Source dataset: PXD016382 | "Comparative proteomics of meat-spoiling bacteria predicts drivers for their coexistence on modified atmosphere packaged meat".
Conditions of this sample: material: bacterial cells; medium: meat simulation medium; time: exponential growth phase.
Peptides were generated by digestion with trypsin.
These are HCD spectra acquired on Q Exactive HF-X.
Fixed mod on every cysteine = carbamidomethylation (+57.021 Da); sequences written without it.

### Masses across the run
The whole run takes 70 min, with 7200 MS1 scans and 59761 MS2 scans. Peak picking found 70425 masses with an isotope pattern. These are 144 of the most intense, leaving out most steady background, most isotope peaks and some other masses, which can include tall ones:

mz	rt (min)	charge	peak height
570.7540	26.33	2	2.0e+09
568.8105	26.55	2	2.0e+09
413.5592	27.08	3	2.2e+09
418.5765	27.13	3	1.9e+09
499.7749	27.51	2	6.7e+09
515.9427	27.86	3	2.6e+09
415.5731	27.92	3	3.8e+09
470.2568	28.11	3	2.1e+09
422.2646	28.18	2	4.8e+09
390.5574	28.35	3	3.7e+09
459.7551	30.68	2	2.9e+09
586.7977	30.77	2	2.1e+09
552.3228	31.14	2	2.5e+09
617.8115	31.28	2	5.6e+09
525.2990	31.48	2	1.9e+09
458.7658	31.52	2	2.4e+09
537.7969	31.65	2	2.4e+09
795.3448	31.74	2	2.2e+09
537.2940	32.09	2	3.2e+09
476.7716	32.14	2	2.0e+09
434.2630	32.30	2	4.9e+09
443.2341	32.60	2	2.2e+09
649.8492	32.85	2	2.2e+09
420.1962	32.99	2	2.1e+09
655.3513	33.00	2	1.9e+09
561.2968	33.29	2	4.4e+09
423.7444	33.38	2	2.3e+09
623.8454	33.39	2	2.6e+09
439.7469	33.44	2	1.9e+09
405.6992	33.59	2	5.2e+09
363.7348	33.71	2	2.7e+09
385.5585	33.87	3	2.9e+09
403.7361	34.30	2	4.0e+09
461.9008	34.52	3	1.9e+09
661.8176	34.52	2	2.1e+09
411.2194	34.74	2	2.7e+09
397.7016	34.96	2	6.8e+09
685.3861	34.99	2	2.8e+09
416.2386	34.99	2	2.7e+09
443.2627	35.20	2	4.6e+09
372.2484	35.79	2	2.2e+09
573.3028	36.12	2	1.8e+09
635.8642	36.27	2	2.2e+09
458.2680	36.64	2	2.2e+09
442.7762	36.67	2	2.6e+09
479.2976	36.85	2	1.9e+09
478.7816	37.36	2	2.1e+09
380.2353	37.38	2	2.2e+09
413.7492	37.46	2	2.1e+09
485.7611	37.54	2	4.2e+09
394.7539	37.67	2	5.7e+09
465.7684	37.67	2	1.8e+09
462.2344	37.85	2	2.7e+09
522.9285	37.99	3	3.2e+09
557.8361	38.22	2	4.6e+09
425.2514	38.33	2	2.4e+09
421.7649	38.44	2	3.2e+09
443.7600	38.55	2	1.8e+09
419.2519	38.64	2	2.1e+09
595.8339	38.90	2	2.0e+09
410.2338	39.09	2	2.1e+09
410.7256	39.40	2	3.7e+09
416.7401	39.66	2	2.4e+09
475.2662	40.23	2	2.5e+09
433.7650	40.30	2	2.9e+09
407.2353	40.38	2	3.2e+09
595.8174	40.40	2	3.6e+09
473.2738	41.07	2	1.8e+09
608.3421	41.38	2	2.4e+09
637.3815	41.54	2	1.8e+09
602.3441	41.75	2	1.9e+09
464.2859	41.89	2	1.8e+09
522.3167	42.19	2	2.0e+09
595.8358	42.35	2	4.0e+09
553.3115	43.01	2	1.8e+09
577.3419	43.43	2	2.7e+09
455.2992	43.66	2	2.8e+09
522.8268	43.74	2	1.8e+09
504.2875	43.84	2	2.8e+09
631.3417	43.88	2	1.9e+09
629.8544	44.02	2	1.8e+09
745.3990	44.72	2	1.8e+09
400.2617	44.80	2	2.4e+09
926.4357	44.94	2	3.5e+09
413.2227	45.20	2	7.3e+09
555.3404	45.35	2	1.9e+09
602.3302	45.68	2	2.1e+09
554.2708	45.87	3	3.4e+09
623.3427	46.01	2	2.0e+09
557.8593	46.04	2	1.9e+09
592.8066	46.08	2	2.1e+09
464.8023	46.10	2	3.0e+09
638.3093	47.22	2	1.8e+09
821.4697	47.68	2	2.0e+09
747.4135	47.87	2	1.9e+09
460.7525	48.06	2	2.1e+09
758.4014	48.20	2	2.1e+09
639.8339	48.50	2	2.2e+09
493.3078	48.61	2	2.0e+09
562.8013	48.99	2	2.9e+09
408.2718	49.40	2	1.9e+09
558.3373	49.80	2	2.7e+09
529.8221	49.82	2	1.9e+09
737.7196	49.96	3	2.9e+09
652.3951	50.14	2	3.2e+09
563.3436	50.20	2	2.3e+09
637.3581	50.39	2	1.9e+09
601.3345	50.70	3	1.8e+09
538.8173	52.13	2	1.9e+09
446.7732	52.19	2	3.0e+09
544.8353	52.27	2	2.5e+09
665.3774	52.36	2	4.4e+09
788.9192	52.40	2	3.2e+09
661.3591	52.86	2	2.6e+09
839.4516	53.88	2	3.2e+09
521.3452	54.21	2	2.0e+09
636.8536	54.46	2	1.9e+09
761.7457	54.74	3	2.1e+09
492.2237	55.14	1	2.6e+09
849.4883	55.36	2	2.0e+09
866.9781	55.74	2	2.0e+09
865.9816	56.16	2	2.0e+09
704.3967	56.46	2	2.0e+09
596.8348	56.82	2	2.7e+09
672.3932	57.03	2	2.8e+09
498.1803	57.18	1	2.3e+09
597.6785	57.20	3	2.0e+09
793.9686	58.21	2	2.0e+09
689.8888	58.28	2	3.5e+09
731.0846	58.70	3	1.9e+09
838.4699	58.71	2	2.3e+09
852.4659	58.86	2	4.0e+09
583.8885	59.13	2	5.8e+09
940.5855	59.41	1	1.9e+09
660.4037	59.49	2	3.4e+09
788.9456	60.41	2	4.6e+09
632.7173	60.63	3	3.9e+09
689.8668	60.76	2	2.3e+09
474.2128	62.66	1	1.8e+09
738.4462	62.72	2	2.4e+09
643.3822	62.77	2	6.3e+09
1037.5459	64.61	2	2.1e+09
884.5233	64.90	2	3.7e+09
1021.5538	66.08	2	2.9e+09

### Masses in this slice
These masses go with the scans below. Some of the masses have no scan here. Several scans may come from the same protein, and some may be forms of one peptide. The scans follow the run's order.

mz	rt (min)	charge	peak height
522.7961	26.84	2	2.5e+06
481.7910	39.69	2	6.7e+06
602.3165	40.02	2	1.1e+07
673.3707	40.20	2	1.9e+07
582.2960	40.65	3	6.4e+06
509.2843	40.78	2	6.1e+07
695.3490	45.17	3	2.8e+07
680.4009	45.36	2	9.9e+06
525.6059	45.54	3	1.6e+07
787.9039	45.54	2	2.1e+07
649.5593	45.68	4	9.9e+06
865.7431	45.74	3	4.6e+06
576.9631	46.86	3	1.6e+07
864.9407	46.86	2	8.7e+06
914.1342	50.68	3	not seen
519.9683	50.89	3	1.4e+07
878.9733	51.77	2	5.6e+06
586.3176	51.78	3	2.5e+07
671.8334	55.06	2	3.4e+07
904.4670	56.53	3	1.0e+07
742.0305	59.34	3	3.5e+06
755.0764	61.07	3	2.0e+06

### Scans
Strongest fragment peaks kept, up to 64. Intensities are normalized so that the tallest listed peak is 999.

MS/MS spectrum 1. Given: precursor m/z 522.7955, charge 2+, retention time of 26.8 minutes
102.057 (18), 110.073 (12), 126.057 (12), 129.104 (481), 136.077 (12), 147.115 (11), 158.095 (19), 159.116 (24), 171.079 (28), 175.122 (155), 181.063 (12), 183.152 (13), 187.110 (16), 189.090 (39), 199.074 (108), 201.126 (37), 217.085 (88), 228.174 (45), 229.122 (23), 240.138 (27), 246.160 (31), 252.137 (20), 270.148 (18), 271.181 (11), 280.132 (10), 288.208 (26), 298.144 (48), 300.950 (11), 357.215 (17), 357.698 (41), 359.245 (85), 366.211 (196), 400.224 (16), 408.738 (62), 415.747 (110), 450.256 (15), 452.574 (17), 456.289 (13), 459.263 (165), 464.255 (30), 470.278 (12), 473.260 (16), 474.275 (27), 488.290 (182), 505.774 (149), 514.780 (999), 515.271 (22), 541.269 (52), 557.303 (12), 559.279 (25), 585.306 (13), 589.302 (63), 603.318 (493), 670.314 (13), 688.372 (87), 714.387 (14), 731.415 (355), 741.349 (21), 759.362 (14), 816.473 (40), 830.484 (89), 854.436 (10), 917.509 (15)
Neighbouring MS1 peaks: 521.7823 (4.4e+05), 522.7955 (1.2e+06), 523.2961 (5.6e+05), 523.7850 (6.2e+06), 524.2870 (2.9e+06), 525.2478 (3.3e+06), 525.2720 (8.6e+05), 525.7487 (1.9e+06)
Peak assignments: y1 = 175.122 | y2 = 246.160 | y4 = 474.275 | y5 = 589.302 | y6 = 688.372 | y7 = 816.473 | y7++ = 408.738 | y8++ = 473.260 | b2 = 229.122 | b3 = 357.215 | b4 = 456.289 | y1-NH3 = 158.095 | y7-NH3++ = 400.224 | y8-H2O++ = 464.255 | a2 = 201.126 | imm E = 102.057
Proposed sequence: VEKVDVEAR
Estimated probability: 0.90
Source protein: Ribonuclease R (rnr, A0A1D2JW07)

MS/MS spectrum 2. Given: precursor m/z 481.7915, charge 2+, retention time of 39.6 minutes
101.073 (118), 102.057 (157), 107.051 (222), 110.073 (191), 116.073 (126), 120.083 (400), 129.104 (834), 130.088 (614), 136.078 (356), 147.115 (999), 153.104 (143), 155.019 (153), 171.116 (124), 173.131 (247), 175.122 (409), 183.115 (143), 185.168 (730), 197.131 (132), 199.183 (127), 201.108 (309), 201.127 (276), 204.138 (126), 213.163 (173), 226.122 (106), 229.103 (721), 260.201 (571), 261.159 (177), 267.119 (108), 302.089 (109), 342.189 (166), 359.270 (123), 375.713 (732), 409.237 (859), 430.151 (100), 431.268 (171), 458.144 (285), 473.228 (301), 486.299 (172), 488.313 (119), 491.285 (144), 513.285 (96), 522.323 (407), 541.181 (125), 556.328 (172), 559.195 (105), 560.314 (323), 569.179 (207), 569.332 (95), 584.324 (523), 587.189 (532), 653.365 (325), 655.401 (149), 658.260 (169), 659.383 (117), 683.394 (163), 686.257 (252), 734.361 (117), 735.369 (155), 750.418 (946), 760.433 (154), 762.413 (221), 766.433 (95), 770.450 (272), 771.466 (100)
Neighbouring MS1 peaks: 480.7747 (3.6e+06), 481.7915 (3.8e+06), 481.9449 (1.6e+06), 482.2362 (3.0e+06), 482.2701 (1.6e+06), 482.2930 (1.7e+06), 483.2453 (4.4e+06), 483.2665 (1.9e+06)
Peak assignments: y1 = 175.122 | y3 = 409.237 | y4 = 522.323 | y5 = 653.365 | y6 = 750.418 | y6++ = 375.713 | b2 = 213.163 | b7-H2O = 770.450 | a2 = 185.168 | int IPM = 342.189 | imm H = 110.073
Proposed sequence: VIPMIPHR
Estimated probability: 0.95
Source protein: Ribonuclease R (rnr, A0A1D2JW07)
Probably mixed in: ARLDGAVTVEGLNK (3+, m/z 481.61): y1 = 147.115 | y2 = 261.159 | y4 = 431.268 | b5 = 513.285 | y5 = 560.314 | b6 = 584.324 | y6 = 659.383 | b7 = 683.394 | y7 = 760.433

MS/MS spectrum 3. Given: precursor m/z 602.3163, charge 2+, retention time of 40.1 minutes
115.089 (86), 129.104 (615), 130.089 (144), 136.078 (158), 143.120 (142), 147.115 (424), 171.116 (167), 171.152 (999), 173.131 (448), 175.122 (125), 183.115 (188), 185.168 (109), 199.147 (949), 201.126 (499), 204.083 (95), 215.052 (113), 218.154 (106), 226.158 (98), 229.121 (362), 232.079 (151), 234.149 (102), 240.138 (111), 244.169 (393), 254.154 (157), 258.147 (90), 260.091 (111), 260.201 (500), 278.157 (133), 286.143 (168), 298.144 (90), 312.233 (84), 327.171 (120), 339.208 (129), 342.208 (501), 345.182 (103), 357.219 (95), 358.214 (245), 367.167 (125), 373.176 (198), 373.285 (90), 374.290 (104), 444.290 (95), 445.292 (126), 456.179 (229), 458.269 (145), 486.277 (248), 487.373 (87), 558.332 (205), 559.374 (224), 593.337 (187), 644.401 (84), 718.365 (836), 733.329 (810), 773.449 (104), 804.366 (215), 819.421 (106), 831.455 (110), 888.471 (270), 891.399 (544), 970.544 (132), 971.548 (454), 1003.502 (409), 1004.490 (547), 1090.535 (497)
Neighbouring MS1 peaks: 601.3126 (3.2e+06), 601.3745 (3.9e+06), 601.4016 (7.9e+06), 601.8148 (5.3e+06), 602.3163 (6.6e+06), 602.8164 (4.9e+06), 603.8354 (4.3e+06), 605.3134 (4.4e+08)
Peak assignments: y1 = 147.115 | y2 = 244.169 | y3 = 358.214 | y5 = 558.332 | y6 = 718.365 | y7 = 831.455 | y8 = 888.471 | y9 = 1003.502 | y10 = 1090.535 | b2 = 201.126 | b4 = 373.176 | b7 = 733.329 | y1-H2O = 129.104 | y1-NH3 = 130.089 | y2-H2O = 226.158 | b2-H2O = 183.115 | b3-H2O = 298.144 | a2 = 173.131 | a4 = 345.182 | int SN[Deamidated]G = 260.091 | int N[Deamidated]GI = 286.143
Proposed sequence: LSN[Deamidated]GICSLNPK
Estimated probability: 0.99
Source protein: Ribonuclease R (rnr, A0A1D2JW07)

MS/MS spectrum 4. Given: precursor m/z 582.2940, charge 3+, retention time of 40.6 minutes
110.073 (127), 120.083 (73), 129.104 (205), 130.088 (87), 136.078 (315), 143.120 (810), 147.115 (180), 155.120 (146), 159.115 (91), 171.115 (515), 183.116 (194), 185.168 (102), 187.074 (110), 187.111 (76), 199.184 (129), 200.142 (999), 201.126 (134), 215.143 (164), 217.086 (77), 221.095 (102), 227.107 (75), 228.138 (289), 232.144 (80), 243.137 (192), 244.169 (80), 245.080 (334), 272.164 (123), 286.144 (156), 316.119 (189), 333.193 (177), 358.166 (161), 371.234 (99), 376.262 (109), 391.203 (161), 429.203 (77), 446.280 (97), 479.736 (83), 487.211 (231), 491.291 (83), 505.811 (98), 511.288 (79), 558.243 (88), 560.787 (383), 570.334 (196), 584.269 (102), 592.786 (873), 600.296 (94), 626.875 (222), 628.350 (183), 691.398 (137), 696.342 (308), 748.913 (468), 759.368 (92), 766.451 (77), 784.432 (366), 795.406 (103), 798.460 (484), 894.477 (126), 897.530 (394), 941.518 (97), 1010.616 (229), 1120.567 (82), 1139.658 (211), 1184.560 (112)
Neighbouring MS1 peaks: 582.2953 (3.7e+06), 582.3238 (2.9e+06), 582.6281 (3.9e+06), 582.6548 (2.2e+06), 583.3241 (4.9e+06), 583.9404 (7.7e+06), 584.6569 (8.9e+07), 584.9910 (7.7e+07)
Peak assignments: y2 = 232.144 | y3 = 333.193 | y4 = 446.280 | y8++ = 479.736 | y10 = 1184.560 | y10++ = 592.786 | y13++ = 759.368 | b2 = 228.138 | b3 = 391.203 | y10-CH4SO = 1120.567 | y10-CH4SO++ = 560.787 | y10-NH3++ = 584.269 | a2 = 200.142 | int ITG = 272.164 | imm H = 110.073 | imm Y = 136.078
Proposed sequence: NLYGLPENM[Oxidation]NHITGR
Estimated probability: 0.99
Source protein: Ribonuclease R (rnr, A0A1D2JW07)

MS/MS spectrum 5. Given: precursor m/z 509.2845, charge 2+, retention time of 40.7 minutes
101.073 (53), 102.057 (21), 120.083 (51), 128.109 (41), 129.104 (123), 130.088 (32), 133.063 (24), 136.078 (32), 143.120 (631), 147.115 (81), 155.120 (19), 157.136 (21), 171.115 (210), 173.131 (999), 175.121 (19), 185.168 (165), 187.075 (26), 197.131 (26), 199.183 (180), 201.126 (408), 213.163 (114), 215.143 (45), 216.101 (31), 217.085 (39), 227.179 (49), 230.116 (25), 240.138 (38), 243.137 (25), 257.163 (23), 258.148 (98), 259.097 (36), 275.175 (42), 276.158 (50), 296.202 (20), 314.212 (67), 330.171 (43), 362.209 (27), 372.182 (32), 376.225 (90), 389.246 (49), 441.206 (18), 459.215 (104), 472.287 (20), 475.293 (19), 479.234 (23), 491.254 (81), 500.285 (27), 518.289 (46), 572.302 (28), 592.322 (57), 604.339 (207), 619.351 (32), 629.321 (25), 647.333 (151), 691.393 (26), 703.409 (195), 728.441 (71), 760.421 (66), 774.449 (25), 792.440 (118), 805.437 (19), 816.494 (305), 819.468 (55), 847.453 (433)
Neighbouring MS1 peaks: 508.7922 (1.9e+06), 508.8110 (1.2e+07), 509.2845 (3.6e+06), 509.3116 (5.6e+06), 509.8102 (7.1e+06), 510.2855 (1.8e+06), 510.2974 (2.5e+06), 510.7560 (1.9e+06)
Peak assignments: y1 = 147.115 | y2 = 276.158 | y3 = 389.246 | y4 = 518.289 | y5 = 647.333 | y6 = 760.421 | y7 = 847.453 | b2 = 171.115 | b3 = 258.148 | b5 = 500.285 | b6 = 629.321 | y1-H2O = 129.104 | y1-NH3 = 130.088 | b3-H2O = 240.138 | a2 = 143.120 | int SIE = 330.171 | int IEE = 372.182 | int SIEE = 459.215 | imm E = 102.057
Proposed sequence: AVSIEEIEK
Estimated probability: 0.99
Source protein: Ribonuclease R (rnr, A0A1D2JW07)
Probably mixed in: TVIVLDTQK (2+, m/z 508.81): b2 = 201.126 | y2 = 275.175 | b3 = 314.212 | y3 = 376.225 | y4 = 491.254 | y5 = 604.339 | y6 = 703.409 | y7 = 816.494

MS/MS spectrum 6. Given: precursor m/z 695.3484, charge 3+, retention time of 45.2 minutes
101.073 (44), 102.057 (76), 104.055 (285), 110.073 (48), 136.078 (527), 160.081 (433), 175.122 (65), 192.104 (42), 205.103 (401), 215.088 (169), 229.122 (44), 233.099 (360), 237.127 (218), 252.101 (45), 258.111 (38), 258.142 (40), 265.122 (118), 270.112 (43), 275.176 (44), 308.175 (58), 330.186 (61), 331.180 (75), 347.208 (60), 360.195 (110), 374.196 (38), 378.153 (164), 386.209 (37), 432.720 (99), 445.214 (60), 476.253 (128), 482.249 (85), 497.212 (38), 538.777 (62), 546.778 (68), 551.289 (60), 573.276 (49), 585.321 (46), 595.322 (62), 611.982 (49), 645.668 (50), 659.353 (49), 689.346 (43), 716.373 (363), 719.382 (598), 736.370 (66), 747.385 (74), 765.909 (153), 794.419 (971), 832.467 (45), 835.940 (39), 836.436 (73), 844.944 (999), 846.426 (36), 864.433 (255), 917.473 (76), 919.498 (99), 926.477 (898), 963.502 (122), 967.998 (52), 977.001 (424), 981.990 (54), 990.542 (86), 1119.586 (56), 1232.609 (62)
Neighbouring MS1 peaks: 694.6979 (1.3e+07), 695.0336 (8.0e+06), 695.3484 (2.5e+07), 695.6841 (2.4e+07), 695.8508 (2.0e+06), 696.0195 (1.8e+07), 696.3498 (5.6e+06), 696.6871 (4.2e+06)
Peak assignments: y1 = 175.122 | y3 = 347.208 | y4 = 476.253 | y6 = 747.385 | y6++ = 374.196 | y9++ = 538.777 | y10++ = 595.322 | y11++ = 659.353 | y12++ = 716.373 | y13++ = 765.909 | y14++ = 794.419 | y15++ = 844.944 | y16++ = 926.477 | y17++ = 977.001 | b2 = 233.099 | b4 = 497.212 | y5-H2O = 573.276 | y15-H2O++ = 835.940 | y15-NH3++ = 836.436 | y16-H2O++ = 917.473 | y17-H2O++ = 967.998 | b2-H2O = 215.088 | b3-H2O = 378.153 | a2 = 205.103 | prec-H2O+++ = 689.346 | int TY-CO = 237.127 | int TY = 265.122 | imm Q = 101.073 | imm E = 102.057 | imm M = 104.055 | imm Y = 136.078
Proposed sequence: MTYTGVNQILTDRDEATR
Estimated probability: 0.99
Source protein: Ribonuclease R (rnr, A0A1D2JW07)

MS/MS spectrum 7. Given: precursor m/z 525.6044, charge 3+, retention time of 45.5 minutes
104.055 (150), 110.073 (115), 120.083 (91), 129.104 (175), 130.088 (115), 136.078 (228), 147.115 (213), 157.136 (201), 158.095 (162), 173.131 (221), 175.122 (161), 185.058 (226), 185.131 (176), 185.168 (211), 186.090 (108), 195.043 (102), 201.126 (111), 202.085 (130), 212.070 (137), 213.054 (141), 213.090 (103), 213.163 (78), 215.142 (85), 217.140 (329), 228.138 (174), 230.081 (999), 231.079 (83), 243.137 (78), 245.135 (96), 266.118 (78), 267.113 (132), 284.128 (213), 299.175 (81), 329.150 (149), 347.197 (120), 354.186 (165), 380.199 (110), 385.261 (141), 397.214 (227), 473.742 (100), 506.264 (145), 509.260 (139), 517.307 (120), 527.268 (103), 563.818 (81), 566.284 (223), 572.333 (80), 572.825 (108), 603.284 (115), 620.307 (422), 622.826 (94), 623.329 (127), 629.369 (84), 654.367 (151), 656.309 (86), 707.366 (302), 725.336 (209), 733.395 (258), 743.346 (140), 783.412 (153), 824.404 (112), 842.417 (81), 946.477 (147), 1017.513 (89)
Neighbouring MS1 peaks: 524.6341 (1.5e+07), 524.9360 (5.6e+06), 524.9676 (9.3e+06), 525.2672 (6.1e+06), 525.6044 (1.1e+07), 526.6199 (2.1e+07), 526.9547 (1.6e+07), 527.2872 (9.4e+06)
Peak assignments: y1 = 175.122 | y4 = 506.264 | y5 = 620.307 | y6 = 733.395 | b2 = 267.113 | b3 = 380.199 | b4 = 527.268 | b5 = 656.309 | b6 = 743.346 | b7 = 842.417 | y1-NH3 = 158.095 | y5-NH3 = 603.284 | b4-H2O = 509.260 | b6-H2O = 725.336 | b7-H2O = 824.404 | imm H = 110.073 | imm F = 120.083
Proposed sequence: HEIFESVINTTER
Estimated probability: 0.99
Source protein: Ribonuclease R (rnr, A0A1D2JW07)
Probably mixed in: DNVINAYEHAVAEK (3+, m/z 524.94): y1 = 147.115 | b2 = 230.081 | b3 = 329.150 | y3 = 347.197 | y5 = 517.307 | y6 = 654.367 | y7 = 783.412 | y8 = 946.477 | y9 = 1017.513

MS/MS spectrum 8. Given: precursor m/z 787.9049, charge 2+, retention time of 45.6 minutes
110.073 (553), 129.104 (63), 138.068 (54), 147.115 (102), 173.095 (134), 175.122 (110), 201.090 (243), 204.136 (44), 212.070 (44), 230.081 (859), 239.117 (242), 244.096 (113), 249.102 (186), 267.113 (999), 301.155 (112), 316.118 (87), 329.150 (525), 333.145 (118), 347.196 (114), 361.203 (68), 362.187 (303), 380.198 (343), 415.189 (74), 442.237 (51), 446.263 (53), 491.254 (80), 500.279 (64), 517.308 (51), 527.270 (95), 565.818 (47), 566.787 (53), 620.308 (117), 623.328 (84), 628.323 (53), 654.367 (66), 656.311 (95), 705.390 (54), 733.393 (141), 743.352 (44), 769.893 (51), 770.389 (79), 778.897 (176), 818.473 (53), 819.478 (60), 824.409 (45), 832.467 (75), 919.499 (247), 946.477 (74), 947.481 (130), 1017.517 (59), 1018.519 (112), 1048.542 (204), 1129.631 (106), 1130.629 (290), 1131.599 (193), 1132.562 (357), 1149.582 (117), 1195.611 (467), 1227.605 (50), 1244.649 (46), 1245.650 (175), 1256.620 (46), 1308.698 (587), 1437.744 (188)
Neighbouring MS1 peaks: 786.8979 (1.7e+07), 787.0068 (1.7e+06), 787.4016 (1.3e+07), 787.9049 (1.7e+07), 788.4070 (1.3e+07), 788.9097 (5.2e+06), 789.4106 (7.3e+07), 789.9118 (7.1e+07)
The same neutral mass as scan 7, at another charge and at about the same time. Shared peaks include that scan's b2, b3, b4, b5, b6, y1, y5 and y6.
Peak assignments: y1 = 175.122 | y5 = 620.308 | y6 = 733.393 | y7 = 832.467 | y8 = 919.499 | y9 = 1048.542 | y10 = 1195.611 | y11 = 1308.698 | y12 = 1437.744 | b2 = 267.113 | b3 = 380.198 | b4 = 527.270 | b5 = 656.311 | b6 = 743.352 | b2-H2O = 249.102 | b3-H2O = 362.187 | b7-H2O = 824.409 | a2 = 239.117 | prec-H2O++ = 778.897 | imm H = 110.073
Proposed sequence: HEIFESVINTTER
Estimated probability: 0.99
Source protein: Ribonuclease R (rnr, A0A1D2JW07)
Probably mixed in: AEDQPDVLTITADGK (2+, m/z 786.90): y1 = 147.115 | b2 = 201.090 | y2 = 204.136 | b3 = 316.118 | y5 = 491.254 | y7 = 705.390 | y8 = 818.473 | y11 = 1129.631

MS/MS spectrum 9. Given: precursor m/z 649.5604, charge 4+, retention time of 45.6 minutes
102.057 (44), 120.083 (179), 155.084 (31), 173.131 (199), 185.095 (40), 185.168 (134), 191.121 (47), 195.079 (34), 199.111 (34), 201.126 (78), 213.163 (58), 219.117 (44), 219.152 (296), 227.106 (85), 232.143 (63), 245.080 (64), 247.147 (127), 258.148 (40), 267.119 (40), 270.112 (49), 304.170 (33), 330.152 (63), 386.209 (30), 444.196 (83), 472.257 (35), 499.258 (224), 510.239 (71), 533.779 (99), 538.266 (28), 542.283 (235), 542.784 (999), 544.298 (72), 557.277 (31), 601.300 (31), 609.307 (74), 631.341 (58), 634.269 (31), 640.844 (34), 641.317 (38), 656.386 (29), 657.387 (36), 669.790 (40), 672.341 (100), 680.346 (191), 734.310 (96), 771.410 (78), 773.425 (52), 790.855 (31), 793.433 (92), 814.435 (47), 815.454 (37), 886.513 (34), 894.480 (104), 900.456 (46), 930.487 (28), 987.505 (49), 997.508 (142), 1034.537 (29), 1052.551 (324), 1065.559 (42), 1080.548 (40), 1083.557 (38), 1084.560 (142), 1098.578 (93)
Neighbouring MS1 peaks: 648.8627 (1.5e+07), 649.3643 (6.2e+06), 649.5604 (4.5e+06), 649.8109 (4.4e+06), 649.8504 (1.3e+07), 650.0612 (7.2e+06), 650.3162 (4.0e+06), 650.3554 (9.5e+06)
Peak assignments: y4 = 472.257 | y5 = 601.300 | y6 = 672.341 | y7 = 771.410 | y7++ = 386.209 | y8 = 900.456 | y9 = 997.508 | y9++ = 499.258 | b11-H2O++ = 634.269 | b12-H2O++ = 669.790 | b13-H2O++ = 734.310 | b14-H2O++ = 790.855 | imm E = 102.057
Proposed sequence: QTDEATMAHWNAELPEVAEHTSK
Estimated probability: 0.90
Source protein: Ribonuclease R (rnr, A0A1D2JW07)

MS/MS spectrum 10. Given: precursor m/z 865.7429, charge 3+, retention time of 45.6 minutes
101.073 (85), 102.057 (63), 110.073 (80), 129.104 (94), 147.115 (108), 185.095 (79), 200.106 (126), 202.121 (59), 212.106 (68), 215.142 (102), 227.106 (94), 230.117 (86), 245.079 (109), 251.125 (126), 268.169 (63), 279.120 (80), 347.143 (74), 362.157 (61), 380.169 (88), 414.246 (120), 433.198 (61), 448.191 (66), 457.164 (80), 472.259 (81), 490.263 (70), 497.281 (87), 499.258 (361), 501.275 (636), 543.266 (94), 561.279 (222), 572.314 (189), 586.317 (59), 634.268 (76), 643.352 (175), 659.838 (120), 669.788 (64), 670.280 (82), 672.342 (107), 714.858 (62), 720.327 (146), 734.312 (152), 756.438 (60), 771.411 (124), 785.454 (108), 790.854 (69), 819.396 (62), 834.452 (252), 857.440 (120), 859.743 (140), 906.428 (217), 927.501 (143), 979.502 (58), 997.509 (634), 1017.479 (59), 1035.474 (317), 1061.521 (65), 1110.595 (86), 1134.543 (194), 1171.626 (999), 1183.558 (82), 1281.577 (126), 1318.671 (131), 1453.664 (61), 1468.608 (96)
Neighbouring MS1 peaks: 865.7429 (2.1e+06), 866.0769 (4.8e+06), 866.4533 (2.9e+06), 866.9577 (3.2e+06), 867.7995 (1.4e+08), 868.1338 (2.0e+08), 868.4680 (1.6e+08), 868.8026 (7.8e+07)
The same neutral mass as scan 9, at another charge and at about the same time. The peaks in common include scan 9's y4, y6, y7, y9 and y9++.
Peak assignments: y1 = 147.115 | y4 = 472.259 | y6 = 672.342 | y7 = 771.411 | y9 = 997.509 | y9++ = 499.258 | y10 = 1110.595 | y19++ = 1061.521 | y21++ = 1183.558 | b2 = 230.117 | y1-H2O = 129.104 | y9-H2O = 979.502 | y18-NH3++ = 1017.479 | b2-H2O = 212.106 | b4-NH3 = 457.164 | b11-H2O++ = 634.268 | b12-H2O++ = 669.788 | b12-NH3++ = 670.280 | b13-NH3 = 1468.608 | b13-H2O++ = 734.312 | b14-H2O++ = 790.854 | a1 = 101.073 | a2 = 202.121 | prec-H2O+++ = 859.743 | imm E = 102.057 | imm H = 110.073
Proposed sequence: QTDEATMAHWNAELPEVAEHTSK
Estimated probability: 0.90
Source protein: Ribonuclease R (rnr, A0A1D2JW07)
Probably mixed in: LTAQM[Oxidation]PFGNIAAPAGEK (2+, m/z 866.45): b2 = 215.142 | y5 = 501.275 | b5 = 561.279 | y6 = 572.314 | y7 = 643.352 | y8 = 756.438 | y10 = 927.501 | y12 = 1171.626 | y13 = 1318.671

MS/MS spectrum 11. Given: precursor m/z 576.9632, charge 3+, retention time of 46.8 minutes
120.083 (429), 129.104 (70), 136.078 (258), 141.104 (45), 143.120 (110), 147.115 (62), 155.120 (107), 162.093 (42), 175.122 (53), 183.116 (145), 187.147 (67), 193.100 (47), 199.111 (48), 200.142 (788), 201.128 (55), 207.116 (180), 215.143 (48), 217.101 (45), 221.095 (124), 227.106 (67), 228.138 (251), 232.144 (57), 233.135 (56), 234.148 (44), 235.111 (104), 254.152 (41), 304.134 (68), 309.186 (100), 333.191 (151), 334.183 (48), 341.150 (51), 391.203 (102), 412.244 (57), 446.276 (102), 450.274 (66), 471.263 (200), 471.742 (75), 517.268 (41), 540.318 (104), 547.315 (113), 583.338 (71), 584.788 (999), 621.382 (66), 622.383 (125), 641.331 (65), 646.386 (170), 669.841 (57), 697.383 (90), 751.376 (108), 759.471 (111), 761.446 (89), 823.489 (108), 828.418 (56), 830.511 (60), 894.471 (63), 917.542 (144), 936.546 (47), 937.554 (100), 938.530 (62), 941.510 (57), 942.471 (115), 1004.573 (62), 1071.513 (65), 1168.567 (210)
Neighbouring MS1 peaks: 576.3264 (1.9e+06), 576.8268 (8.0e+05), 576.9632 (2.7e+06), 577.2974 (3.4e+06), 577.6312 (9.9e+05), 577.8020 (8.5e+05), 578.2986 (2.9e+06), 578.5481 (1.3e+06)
Compared with scan 4, this peptide measures about 15.99 Da lighter. Recurring here: that scan's b2, b3, y2, y3 and y4. Moved by the same mass, divided by the ion's charge: scan 4's y8++ to 471.742, y10 to 1168.567, y10++ to 584.788, y13++ to 751.376.
Peak assignments: y1 = 175.122 | y2 = 232.144 | y3 = 333.191 | y4 = 446.276 | y5 = 583.338 | y6 = 697.383 | y7 = 828.418 | y8 = 942.471 | y8++ = 471.742 | y9 = 1071.513 | y10 = 1168.567 | y10++ = 584.788 | y11++ = 641.331 | y12++ = 669.841 | y13++ = 751.376 | b2 = 228.138 | b3 = 391.203 | a2 = 200.142 | int IT-CO = 187.147 | int YG-CO = 193.100 | int PE-CO = 199.111 | int IT = 215.143 | int YG = 221.095 | int PE = 227.106 | int LYG = 334.183 | int PEN = 341.150 | imm Y = 136.078
Proposed sequence: NLYGLPENMNHITGR
Estimated probability: 0.99
Source protein: Ribonuclease R (rnr, A0A1D2JW07)
Probably mixed in: FSSAIVTLGEK (2+, m/z 576.33): y1 = 147.115 | b2 = 235.111 | y5 = 547.315 | y6 = 646.386 | y7 = 759.471 | y8 = 830.511 | y9 = 917.542 | y10 = 1004.573

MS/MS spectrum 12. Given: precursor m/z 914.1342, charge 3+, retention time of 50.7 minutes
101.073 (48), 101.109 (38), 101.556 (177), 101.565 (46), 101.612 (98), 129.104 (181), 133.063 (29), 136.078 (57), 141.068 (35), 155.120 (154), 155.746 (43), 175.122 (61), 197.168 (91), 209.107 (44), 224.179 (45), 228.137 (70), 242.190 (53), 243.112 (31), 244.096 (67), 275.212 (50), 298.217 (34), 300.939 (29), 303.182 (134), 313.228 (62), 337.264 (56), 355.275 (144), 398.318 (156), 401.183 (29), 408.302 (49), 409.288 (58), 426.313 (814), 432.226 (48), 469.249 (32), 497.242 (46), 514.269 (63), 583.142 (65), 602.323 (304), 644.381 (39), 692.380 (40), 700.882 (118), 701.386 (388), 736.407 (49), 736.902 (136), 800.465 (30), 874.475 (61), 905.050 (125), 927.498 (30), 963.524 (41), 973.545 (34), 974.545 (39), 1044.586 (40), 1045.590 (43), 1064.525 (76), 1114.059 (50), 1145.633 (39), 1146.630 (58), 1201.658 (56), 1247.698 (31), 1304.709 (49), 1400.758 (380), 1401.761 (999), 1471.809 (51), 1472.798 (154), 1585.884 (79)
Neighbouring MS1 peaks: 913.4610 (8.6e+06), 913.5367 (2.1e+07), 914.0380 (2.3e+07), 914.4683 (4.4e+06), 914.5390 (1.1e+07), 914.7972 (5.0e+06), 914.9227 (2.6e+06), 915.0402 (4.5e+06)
Peak assignments: y2 = 275.212 | y5 = 602.323 | y6 = 701.386 | y7 = 800.465 | y8 = 963.524 | y19++ = 1064.525 | y20++ = 1114.059 | b4 = 401.183 | b5 = 514.269 | y1-H2O = 129.104 | y9-H2O = 1044.586 | b2-H2O = 141.068 | b5-NH3 = 497.242 | imm Q = 101.073 | imm K = 101.109 | imm Y = 136.078 | y9-H2O iso1 = 1045.590
Proposed sequence: GTQNLVGLYTEDTNGDVYVVPDDKK
Estimated probability: 0.90
Source protein: Ribonuclease R (rnr, A0A1D2JW07)
Probably mixed in: KLLAPGTTAVTELVEQR (2+, m/z 913.54): y1 = 175.122 | b2 = 242.190 | y2 = 303.182 | b3 = 355.275 | b4 = 426.313 | y3 = 432.226 | y5 = 644.381 | y7 = 874.475 | y8 = 973.545 | y10 = 1145.633 | y13 = 1400.758

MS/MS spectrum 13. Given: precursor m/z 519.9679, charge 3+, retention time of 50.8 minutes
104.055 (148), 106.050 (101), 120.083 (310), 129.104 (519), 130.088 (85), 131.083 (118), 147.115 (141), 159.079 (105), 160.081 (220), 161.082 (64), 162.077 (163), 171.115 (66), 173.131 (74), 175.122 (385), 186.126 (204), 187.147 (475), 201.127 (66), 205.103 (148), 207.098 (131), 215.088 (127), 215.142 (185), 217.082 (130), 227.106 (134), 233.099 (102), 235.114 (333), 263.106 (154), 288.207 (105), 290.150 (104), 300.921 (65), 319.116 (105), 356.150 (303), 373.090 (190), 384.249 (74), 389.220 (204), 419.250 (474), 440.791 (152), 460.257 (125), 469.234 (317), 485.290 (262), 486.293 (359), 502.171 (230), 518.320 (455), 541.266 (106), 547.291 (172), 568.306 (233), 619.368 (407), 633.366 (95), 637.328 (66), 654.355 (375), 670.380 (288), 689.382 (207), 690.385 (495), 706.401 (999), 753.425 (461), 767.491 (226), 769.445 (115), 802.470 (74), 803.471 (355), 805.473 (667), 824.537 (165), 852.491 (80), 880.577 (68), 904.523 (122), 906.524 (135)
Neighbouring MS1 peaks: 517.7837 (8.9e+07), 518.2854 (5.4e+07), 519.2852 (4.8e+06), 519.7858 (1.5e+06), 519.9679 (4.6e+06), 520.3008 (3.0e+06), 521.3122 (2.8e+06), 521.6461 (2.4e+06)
Peak assignments: y1 = 175.122 | y2 = 288.207 | y3 = 419.250 | y4 = 518.320 | y5 = 619.368 | y6 = 706.401 | y7 = 805.473 | b2 = 186.126 | b5 = 541.266 | b6 = 654.355 | b7 = 753.425 | b8 = 852.491 | y6-NH3 = 689.382 | b6-NH3 = 637.328 | int PEE = 356.150 | int PEEL = 469.234 | int PEELV = 568.306 | imm M = 104.055
Proposed sequence: GKPEELVVSTVMLR
Estimated probability: 0.99
Source protein: Ribonuclease R (rnr, A0A1D2JW07)

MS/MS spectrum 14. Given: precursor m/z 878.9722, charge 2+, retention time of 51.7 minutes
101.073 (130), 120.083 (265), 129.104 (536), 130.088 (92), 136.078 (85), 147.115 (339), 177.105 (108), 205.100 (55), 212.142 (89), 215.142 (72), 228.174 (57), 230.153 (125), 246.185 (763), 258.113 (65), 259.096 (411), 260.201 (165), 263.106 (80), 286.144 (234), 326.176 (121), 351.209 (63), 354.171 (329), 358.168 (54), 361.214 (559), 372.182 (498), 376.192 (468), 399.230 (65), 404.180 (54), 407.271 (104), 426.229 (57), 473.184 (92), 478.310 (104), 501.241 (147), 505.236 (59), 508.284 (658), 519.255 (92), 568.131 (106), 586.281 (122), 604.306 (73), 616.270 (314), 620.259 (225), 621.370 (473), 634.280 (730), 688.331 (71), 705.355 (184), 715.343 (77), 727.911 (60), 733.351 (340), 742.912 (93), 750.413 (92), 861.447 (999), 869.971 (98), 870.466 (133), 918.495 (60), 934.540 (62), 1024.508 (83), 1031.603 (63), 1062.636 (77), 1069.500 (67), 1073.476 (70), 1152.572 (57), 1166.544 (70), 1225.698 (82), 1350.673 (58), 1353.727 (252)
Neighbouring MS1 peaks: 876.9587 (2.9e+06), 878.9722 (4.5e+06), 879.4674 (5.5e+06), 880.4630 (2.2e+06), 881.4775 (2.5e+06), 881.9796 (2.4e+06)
Peak assignments: y1 = 147.115 | y2 = 260.201 | y3 = 407.271 | y4 = 478.310 | y8 = 934.540 | y9 = 1062.636 | y10 = 1225.698 | y12++ = 727.911 | b4 = 404.180 | b10 = 1166.544 | b12 = 1350.673 | y1-H2O = 129.104 | y1-NH3 = 130.088 | prec-H2O++ = 869.971 | prec-NH3++ = 870.466 | imm Q = 101.073 | imm F = 120.083 | imm Y = 136.078
Proposed sequence: SSQTQYKDEVIAFLK
Estimated probability: 0.99
Source protein: Ribonuclease R (rnr, A0A1D2JW07)

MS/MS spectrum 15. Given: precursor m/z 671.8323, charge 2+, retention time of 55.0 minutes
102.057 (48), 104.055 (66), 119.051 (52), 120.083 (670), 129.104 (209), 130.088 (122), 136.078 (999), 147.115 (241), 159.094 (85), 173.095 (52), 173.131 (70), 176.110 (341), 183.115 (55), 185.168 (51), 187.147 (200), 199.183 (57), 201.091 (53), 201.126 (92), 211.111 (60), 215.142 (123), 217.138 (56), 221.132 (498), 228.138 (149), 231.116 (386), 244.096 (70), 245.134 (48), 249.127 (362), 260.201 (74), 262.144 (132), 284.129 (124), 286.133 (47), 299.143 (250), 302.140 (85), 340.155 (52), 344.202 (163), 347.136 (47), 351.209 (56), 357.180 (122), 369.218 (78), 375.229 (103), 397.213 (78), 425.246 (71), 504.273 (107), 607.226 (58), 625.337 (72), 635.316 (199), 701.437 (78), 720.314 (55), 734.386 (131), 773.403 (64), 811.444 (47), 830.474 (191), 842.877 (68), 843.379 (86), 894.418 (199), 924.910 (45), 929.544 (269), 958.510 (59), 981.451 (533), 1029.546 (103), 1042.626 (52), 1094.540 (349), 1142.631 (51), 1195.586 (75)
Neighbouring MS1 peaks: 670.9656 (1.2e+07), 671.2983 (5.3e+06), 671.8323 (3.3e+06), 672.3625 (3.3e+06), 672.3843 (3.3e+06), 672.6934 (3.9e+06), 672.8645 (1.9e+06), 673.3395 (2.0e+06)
Peak assignments: y1 = 147.115 | y2 = 262.144 | y3 = 375.229 | y4 = 504.273 | y5 = 635.316 | y6 = 734.386 | y7 = 894.418 | y8 = 981.451 | y9 = 1094.540 | y10 = 1195.586 | b2 = 249.127 | y1-H2O = 129.104 | y1-NH3 = 130.088 | b2-H2O = 231.116 | b3-H2O = 344.202 | a2 = 221.132 | int LS-CO = 173.131 | int LS-H2O = 183.115 | int TL-CO = 187.147 | int LS = 201.126 | int TL = 215.142 | imm E = 102.057 | imm M = 104.055 | imm F = 120.083
Proposed sequence: FTLSCVMEIDK
Estimated probability: 0.99
Source protein: Ribonuclease R (rnr, A0A1D2JW07)

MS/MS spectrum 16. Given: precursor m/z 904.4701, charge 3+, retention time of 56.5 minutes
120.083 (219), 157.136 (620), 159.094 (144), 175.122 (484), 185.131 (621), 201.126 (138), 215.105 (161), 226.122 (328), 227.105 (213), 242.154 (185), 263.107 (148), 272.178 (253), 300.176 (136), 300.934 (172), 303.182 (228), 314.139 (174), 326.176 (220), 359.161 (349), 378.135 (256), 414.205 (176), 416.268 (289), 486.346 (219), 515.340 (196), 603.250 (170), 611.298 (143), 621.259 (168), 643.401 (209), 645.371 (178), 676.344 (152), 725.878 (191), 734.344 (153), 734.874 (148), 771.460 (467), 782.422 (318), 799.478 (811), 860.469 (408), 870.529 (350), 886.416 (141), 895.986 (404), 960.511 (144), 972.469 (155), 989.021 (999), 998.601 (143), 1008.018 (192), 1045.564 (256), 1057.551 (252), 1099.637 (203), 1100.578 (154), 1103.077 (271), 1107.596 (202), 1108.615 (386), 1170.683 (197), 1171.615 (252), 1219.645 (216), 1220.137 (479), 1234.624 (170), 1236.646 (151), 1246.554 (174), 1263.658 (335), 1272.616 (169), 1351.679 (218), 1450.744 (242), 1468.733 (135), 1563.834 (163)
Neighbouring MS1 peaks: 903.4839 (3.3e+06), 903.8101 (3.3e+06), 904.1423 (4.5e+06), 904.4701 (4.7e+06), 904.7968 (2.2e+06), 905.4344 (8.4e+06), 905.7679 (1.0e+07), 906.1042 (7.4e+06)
Peak assignments: y1 = 175.122 | y4 = 486.346 | y7 = 799.478 | y10 = 1107.596 | y11 = 1236.646 | y12 = 1351.679 | y12++ = 676.344 | y13 = 1450.744 | y13++ = 725.878 | y14 = 1563.834 | y14++ = 782.422 | y16++ = 860.469 | y17++ = 895.986 | y18++ = 960.511 | y19++ = 989.021 | y20++ = 1045.564 | y21++ = 1103.077 | b4 = 359.161 | b6 = 621.259 | b7 = 734.344 | b3-H2O = 226.122 | b6-H2O = 603.250 | int VD = 215.105 | int DF = 263.107 | int PTD = 314.139 | int DFD = 378.135 | imm F = 120.083
Proposed sequence: GSVDFDIGEAGVIVDENGHPTDVVLR selected as M+1
Estimated probability: 0.90
Source protein: Ribonuclease R (rnr, A0A1D2JW07)

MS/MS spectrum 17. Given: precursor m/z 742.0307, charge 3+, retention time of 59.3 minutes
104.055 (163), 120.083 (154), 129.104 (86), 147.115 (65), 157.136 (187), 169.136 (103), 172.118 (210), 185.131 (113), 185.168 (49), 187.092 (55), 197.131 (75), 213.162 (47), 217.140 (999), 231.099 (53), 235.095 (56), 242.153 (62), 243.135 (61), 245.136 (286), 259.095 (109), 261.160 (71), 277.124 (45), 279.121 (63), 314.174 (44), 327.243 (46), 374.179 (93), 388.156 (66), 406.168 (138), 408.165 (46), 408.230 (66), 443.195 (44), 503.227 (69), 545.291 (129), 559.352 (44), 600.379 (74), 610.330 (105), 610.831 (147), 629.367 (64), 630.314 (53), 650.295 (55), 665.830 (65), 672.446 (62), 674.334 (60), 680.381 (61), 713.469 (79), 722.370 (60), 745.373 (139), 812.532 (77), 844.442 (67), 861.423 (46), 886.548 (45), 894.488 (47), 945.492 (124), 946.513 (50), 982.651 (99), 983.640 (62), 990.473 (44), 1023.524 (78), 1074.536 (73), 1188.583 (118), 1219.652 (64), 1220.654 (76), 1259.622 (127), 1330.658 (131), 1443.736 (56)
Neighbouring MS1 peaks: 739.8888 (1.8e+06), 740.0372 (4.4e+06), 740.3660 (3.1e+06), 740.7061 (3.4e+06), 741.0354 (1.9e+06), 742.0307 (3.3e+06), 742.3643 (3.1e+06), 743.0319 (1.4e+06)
Peak assignments: y1 = 147.115 | y2 = 261.160 | y3 = 408.230 | y4 = 545.291 | y5 = 674.334 | y6 = 745.373 | y7 = 844.442 | y8 = 945.492 | y9 = 1074.536 | y10 = 1188.583 | y11 = 1259.622 | y11++ = 630.314 | y12 = 1330.658 | y12++ = 665.830 | y13 = 1443.736 | y13++ = 722.370 | y15++ = 861.423 | y17++ = 990.473 | b2 = 245.136 | b3 = 374.179 | b4 = 503.227 | b5 = 650.295 | y1-H2O = 129.104 | a2 = 217.140 | int LA-CO = 157.136 | int LA = 185.131 | int ET = 231.099 | int IE = 243.135 | int EE = 259.095 | int EF = 277.124 | int FM = 279.121 | int EEF-H2O = 388.156 | int EEF = 406.168 | int EFM = 408.165 | imm M = 104.055 | imm F = 120.083
Proposed sequence: MIEEFMLAANETVAEHFNK
Estimated probability: 0.99
Source protein: Ribonuclease R (rnr, A0A1D2JW07)

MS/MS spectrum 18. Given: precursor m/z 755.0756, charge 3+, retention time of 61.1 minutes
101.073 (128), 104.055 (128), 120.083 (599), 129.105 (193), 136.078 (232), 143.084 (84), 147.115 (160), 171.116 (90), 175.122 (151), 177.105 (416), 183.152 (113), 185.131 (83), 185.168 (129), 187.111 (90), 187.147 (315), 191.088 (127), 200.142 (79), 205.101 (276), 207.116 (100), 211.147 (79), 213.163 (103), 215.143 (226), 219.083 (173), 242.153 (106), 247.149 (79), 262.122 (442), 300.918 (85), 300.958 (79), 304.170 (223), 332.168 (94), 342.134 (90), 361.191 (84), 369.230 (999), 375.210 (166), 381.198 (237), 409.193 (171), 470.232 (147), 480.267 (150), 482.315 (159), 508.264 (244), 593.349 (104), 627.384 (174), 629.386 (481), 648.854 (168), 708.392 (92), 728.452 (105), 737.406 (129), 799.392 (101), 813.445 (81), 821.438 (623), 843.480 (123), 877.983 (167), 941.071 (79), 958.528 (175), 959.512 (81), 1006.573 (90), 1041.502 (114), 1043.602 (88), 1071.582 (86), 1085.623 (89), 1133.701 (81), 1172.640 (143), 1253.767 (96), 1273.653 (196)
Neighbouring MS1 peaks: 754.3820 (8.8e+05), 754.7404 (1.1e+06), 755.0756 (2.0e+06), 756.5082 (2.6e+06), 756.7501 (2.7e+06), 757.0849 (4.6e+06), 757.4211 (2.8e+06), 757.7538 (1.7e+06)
Peak assignments: y1 = 175.122 | y3 = 369.230 | y4 = 482.315 | y5 = 629.386 | y6 = 728.452 | y7 = 843.480 | y10 = 1172.640 | y12++ = 708.392 | y14++ = 821.438 | y15++ = 877.983 | b2 = 205.101 | b3 = 262.122 | b4 = 409.193 | b5 = 508.264 | a2 = 177.105 | a4 = 381.198 | a5 = 480.267 | int IP-CO = 183.152 | int VI-CO = 185.168 | int TL-CO = 187.147 | int IP = 211.147 | int VI = 213.163 | int TL = 215.143 | int FV = 247.149 | int GFV = 304.170 | int PED = 342.134 | int PEDK = 470.232 | imm F = 120.083
Proposed sequence: GFGFVIPEDKTLDDVFIPPR selected as M+1
Estimated probability: 0.99
Source protein: Ribonuclease R (rnr, A0A1D2JW07)

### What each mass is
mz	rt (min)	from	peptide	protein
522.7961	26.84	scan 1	VEKVDVEAR	rnr
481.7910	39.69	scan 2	VIPMIPHR	rnr
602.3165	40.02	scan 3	LSN[Deamidated]GICSLNPK	rnr
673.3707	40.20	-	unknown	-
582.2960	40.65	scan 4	NLYGLPENM[Oxidation]NHITGR	rnr
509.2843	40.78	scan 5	AVSIEEIEK	rnr
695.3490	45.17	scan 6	MTYTGVNQILTDRDEATR	rnr
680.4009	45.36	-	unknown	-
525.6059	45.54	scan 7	HEIFESVINTTER	rnr
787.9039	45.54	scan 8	HEIFESVINTTER	rnr
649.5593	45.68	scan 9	QTDEATMAHWNAELPEVAEHTSK	rnr
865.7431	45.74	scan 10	QTDEATMAHWNAELPEVAEHTSK	rnr
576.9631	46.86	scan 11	NLYGLPENMNHITGR	rnr
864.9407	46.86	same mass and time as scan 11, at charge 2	NLYGLPENMNHITGR	rnr
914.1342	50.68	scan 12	GTQNLVGLYTEDTNGDVYVVPDDKK	rnr
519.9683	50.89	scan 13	GKPEELVVSTVMLR	rnr
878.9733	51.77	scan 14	SSQTQYKDEVIAFLK	rnr
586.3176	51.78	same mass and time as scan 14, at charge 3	SSQTQYKDEVIAFLK	rnr
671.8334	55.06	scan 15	FTLSCVMEIDK	rnr
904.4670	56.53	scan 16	GSVDFDIGEAGVIVDENGHPTDVVLR selected as M+1	rnr
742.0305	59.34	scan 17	MIEEFMLAANETVAEHFNK	rnr
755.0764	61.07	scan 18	GFGFVIPEDKTLDDVFIPPR selected as M+1	rnr

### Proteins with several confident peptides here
- Scans 1, 2, 3, 4, 5, 6, 7, 8, 9, 10, 11, 12, 13, 14, 15, 16, 17 and 18: 15 peptides of Ribonuclease R (rnr, A0A1D2JW07). These scans cover residues 2-16, 22-30, 62-76, 83-102, 138-162, 320-338, 342-352, 359-389, 417-442, 450-468, 521-534, 583-605 and 696-704 of its 788 residues.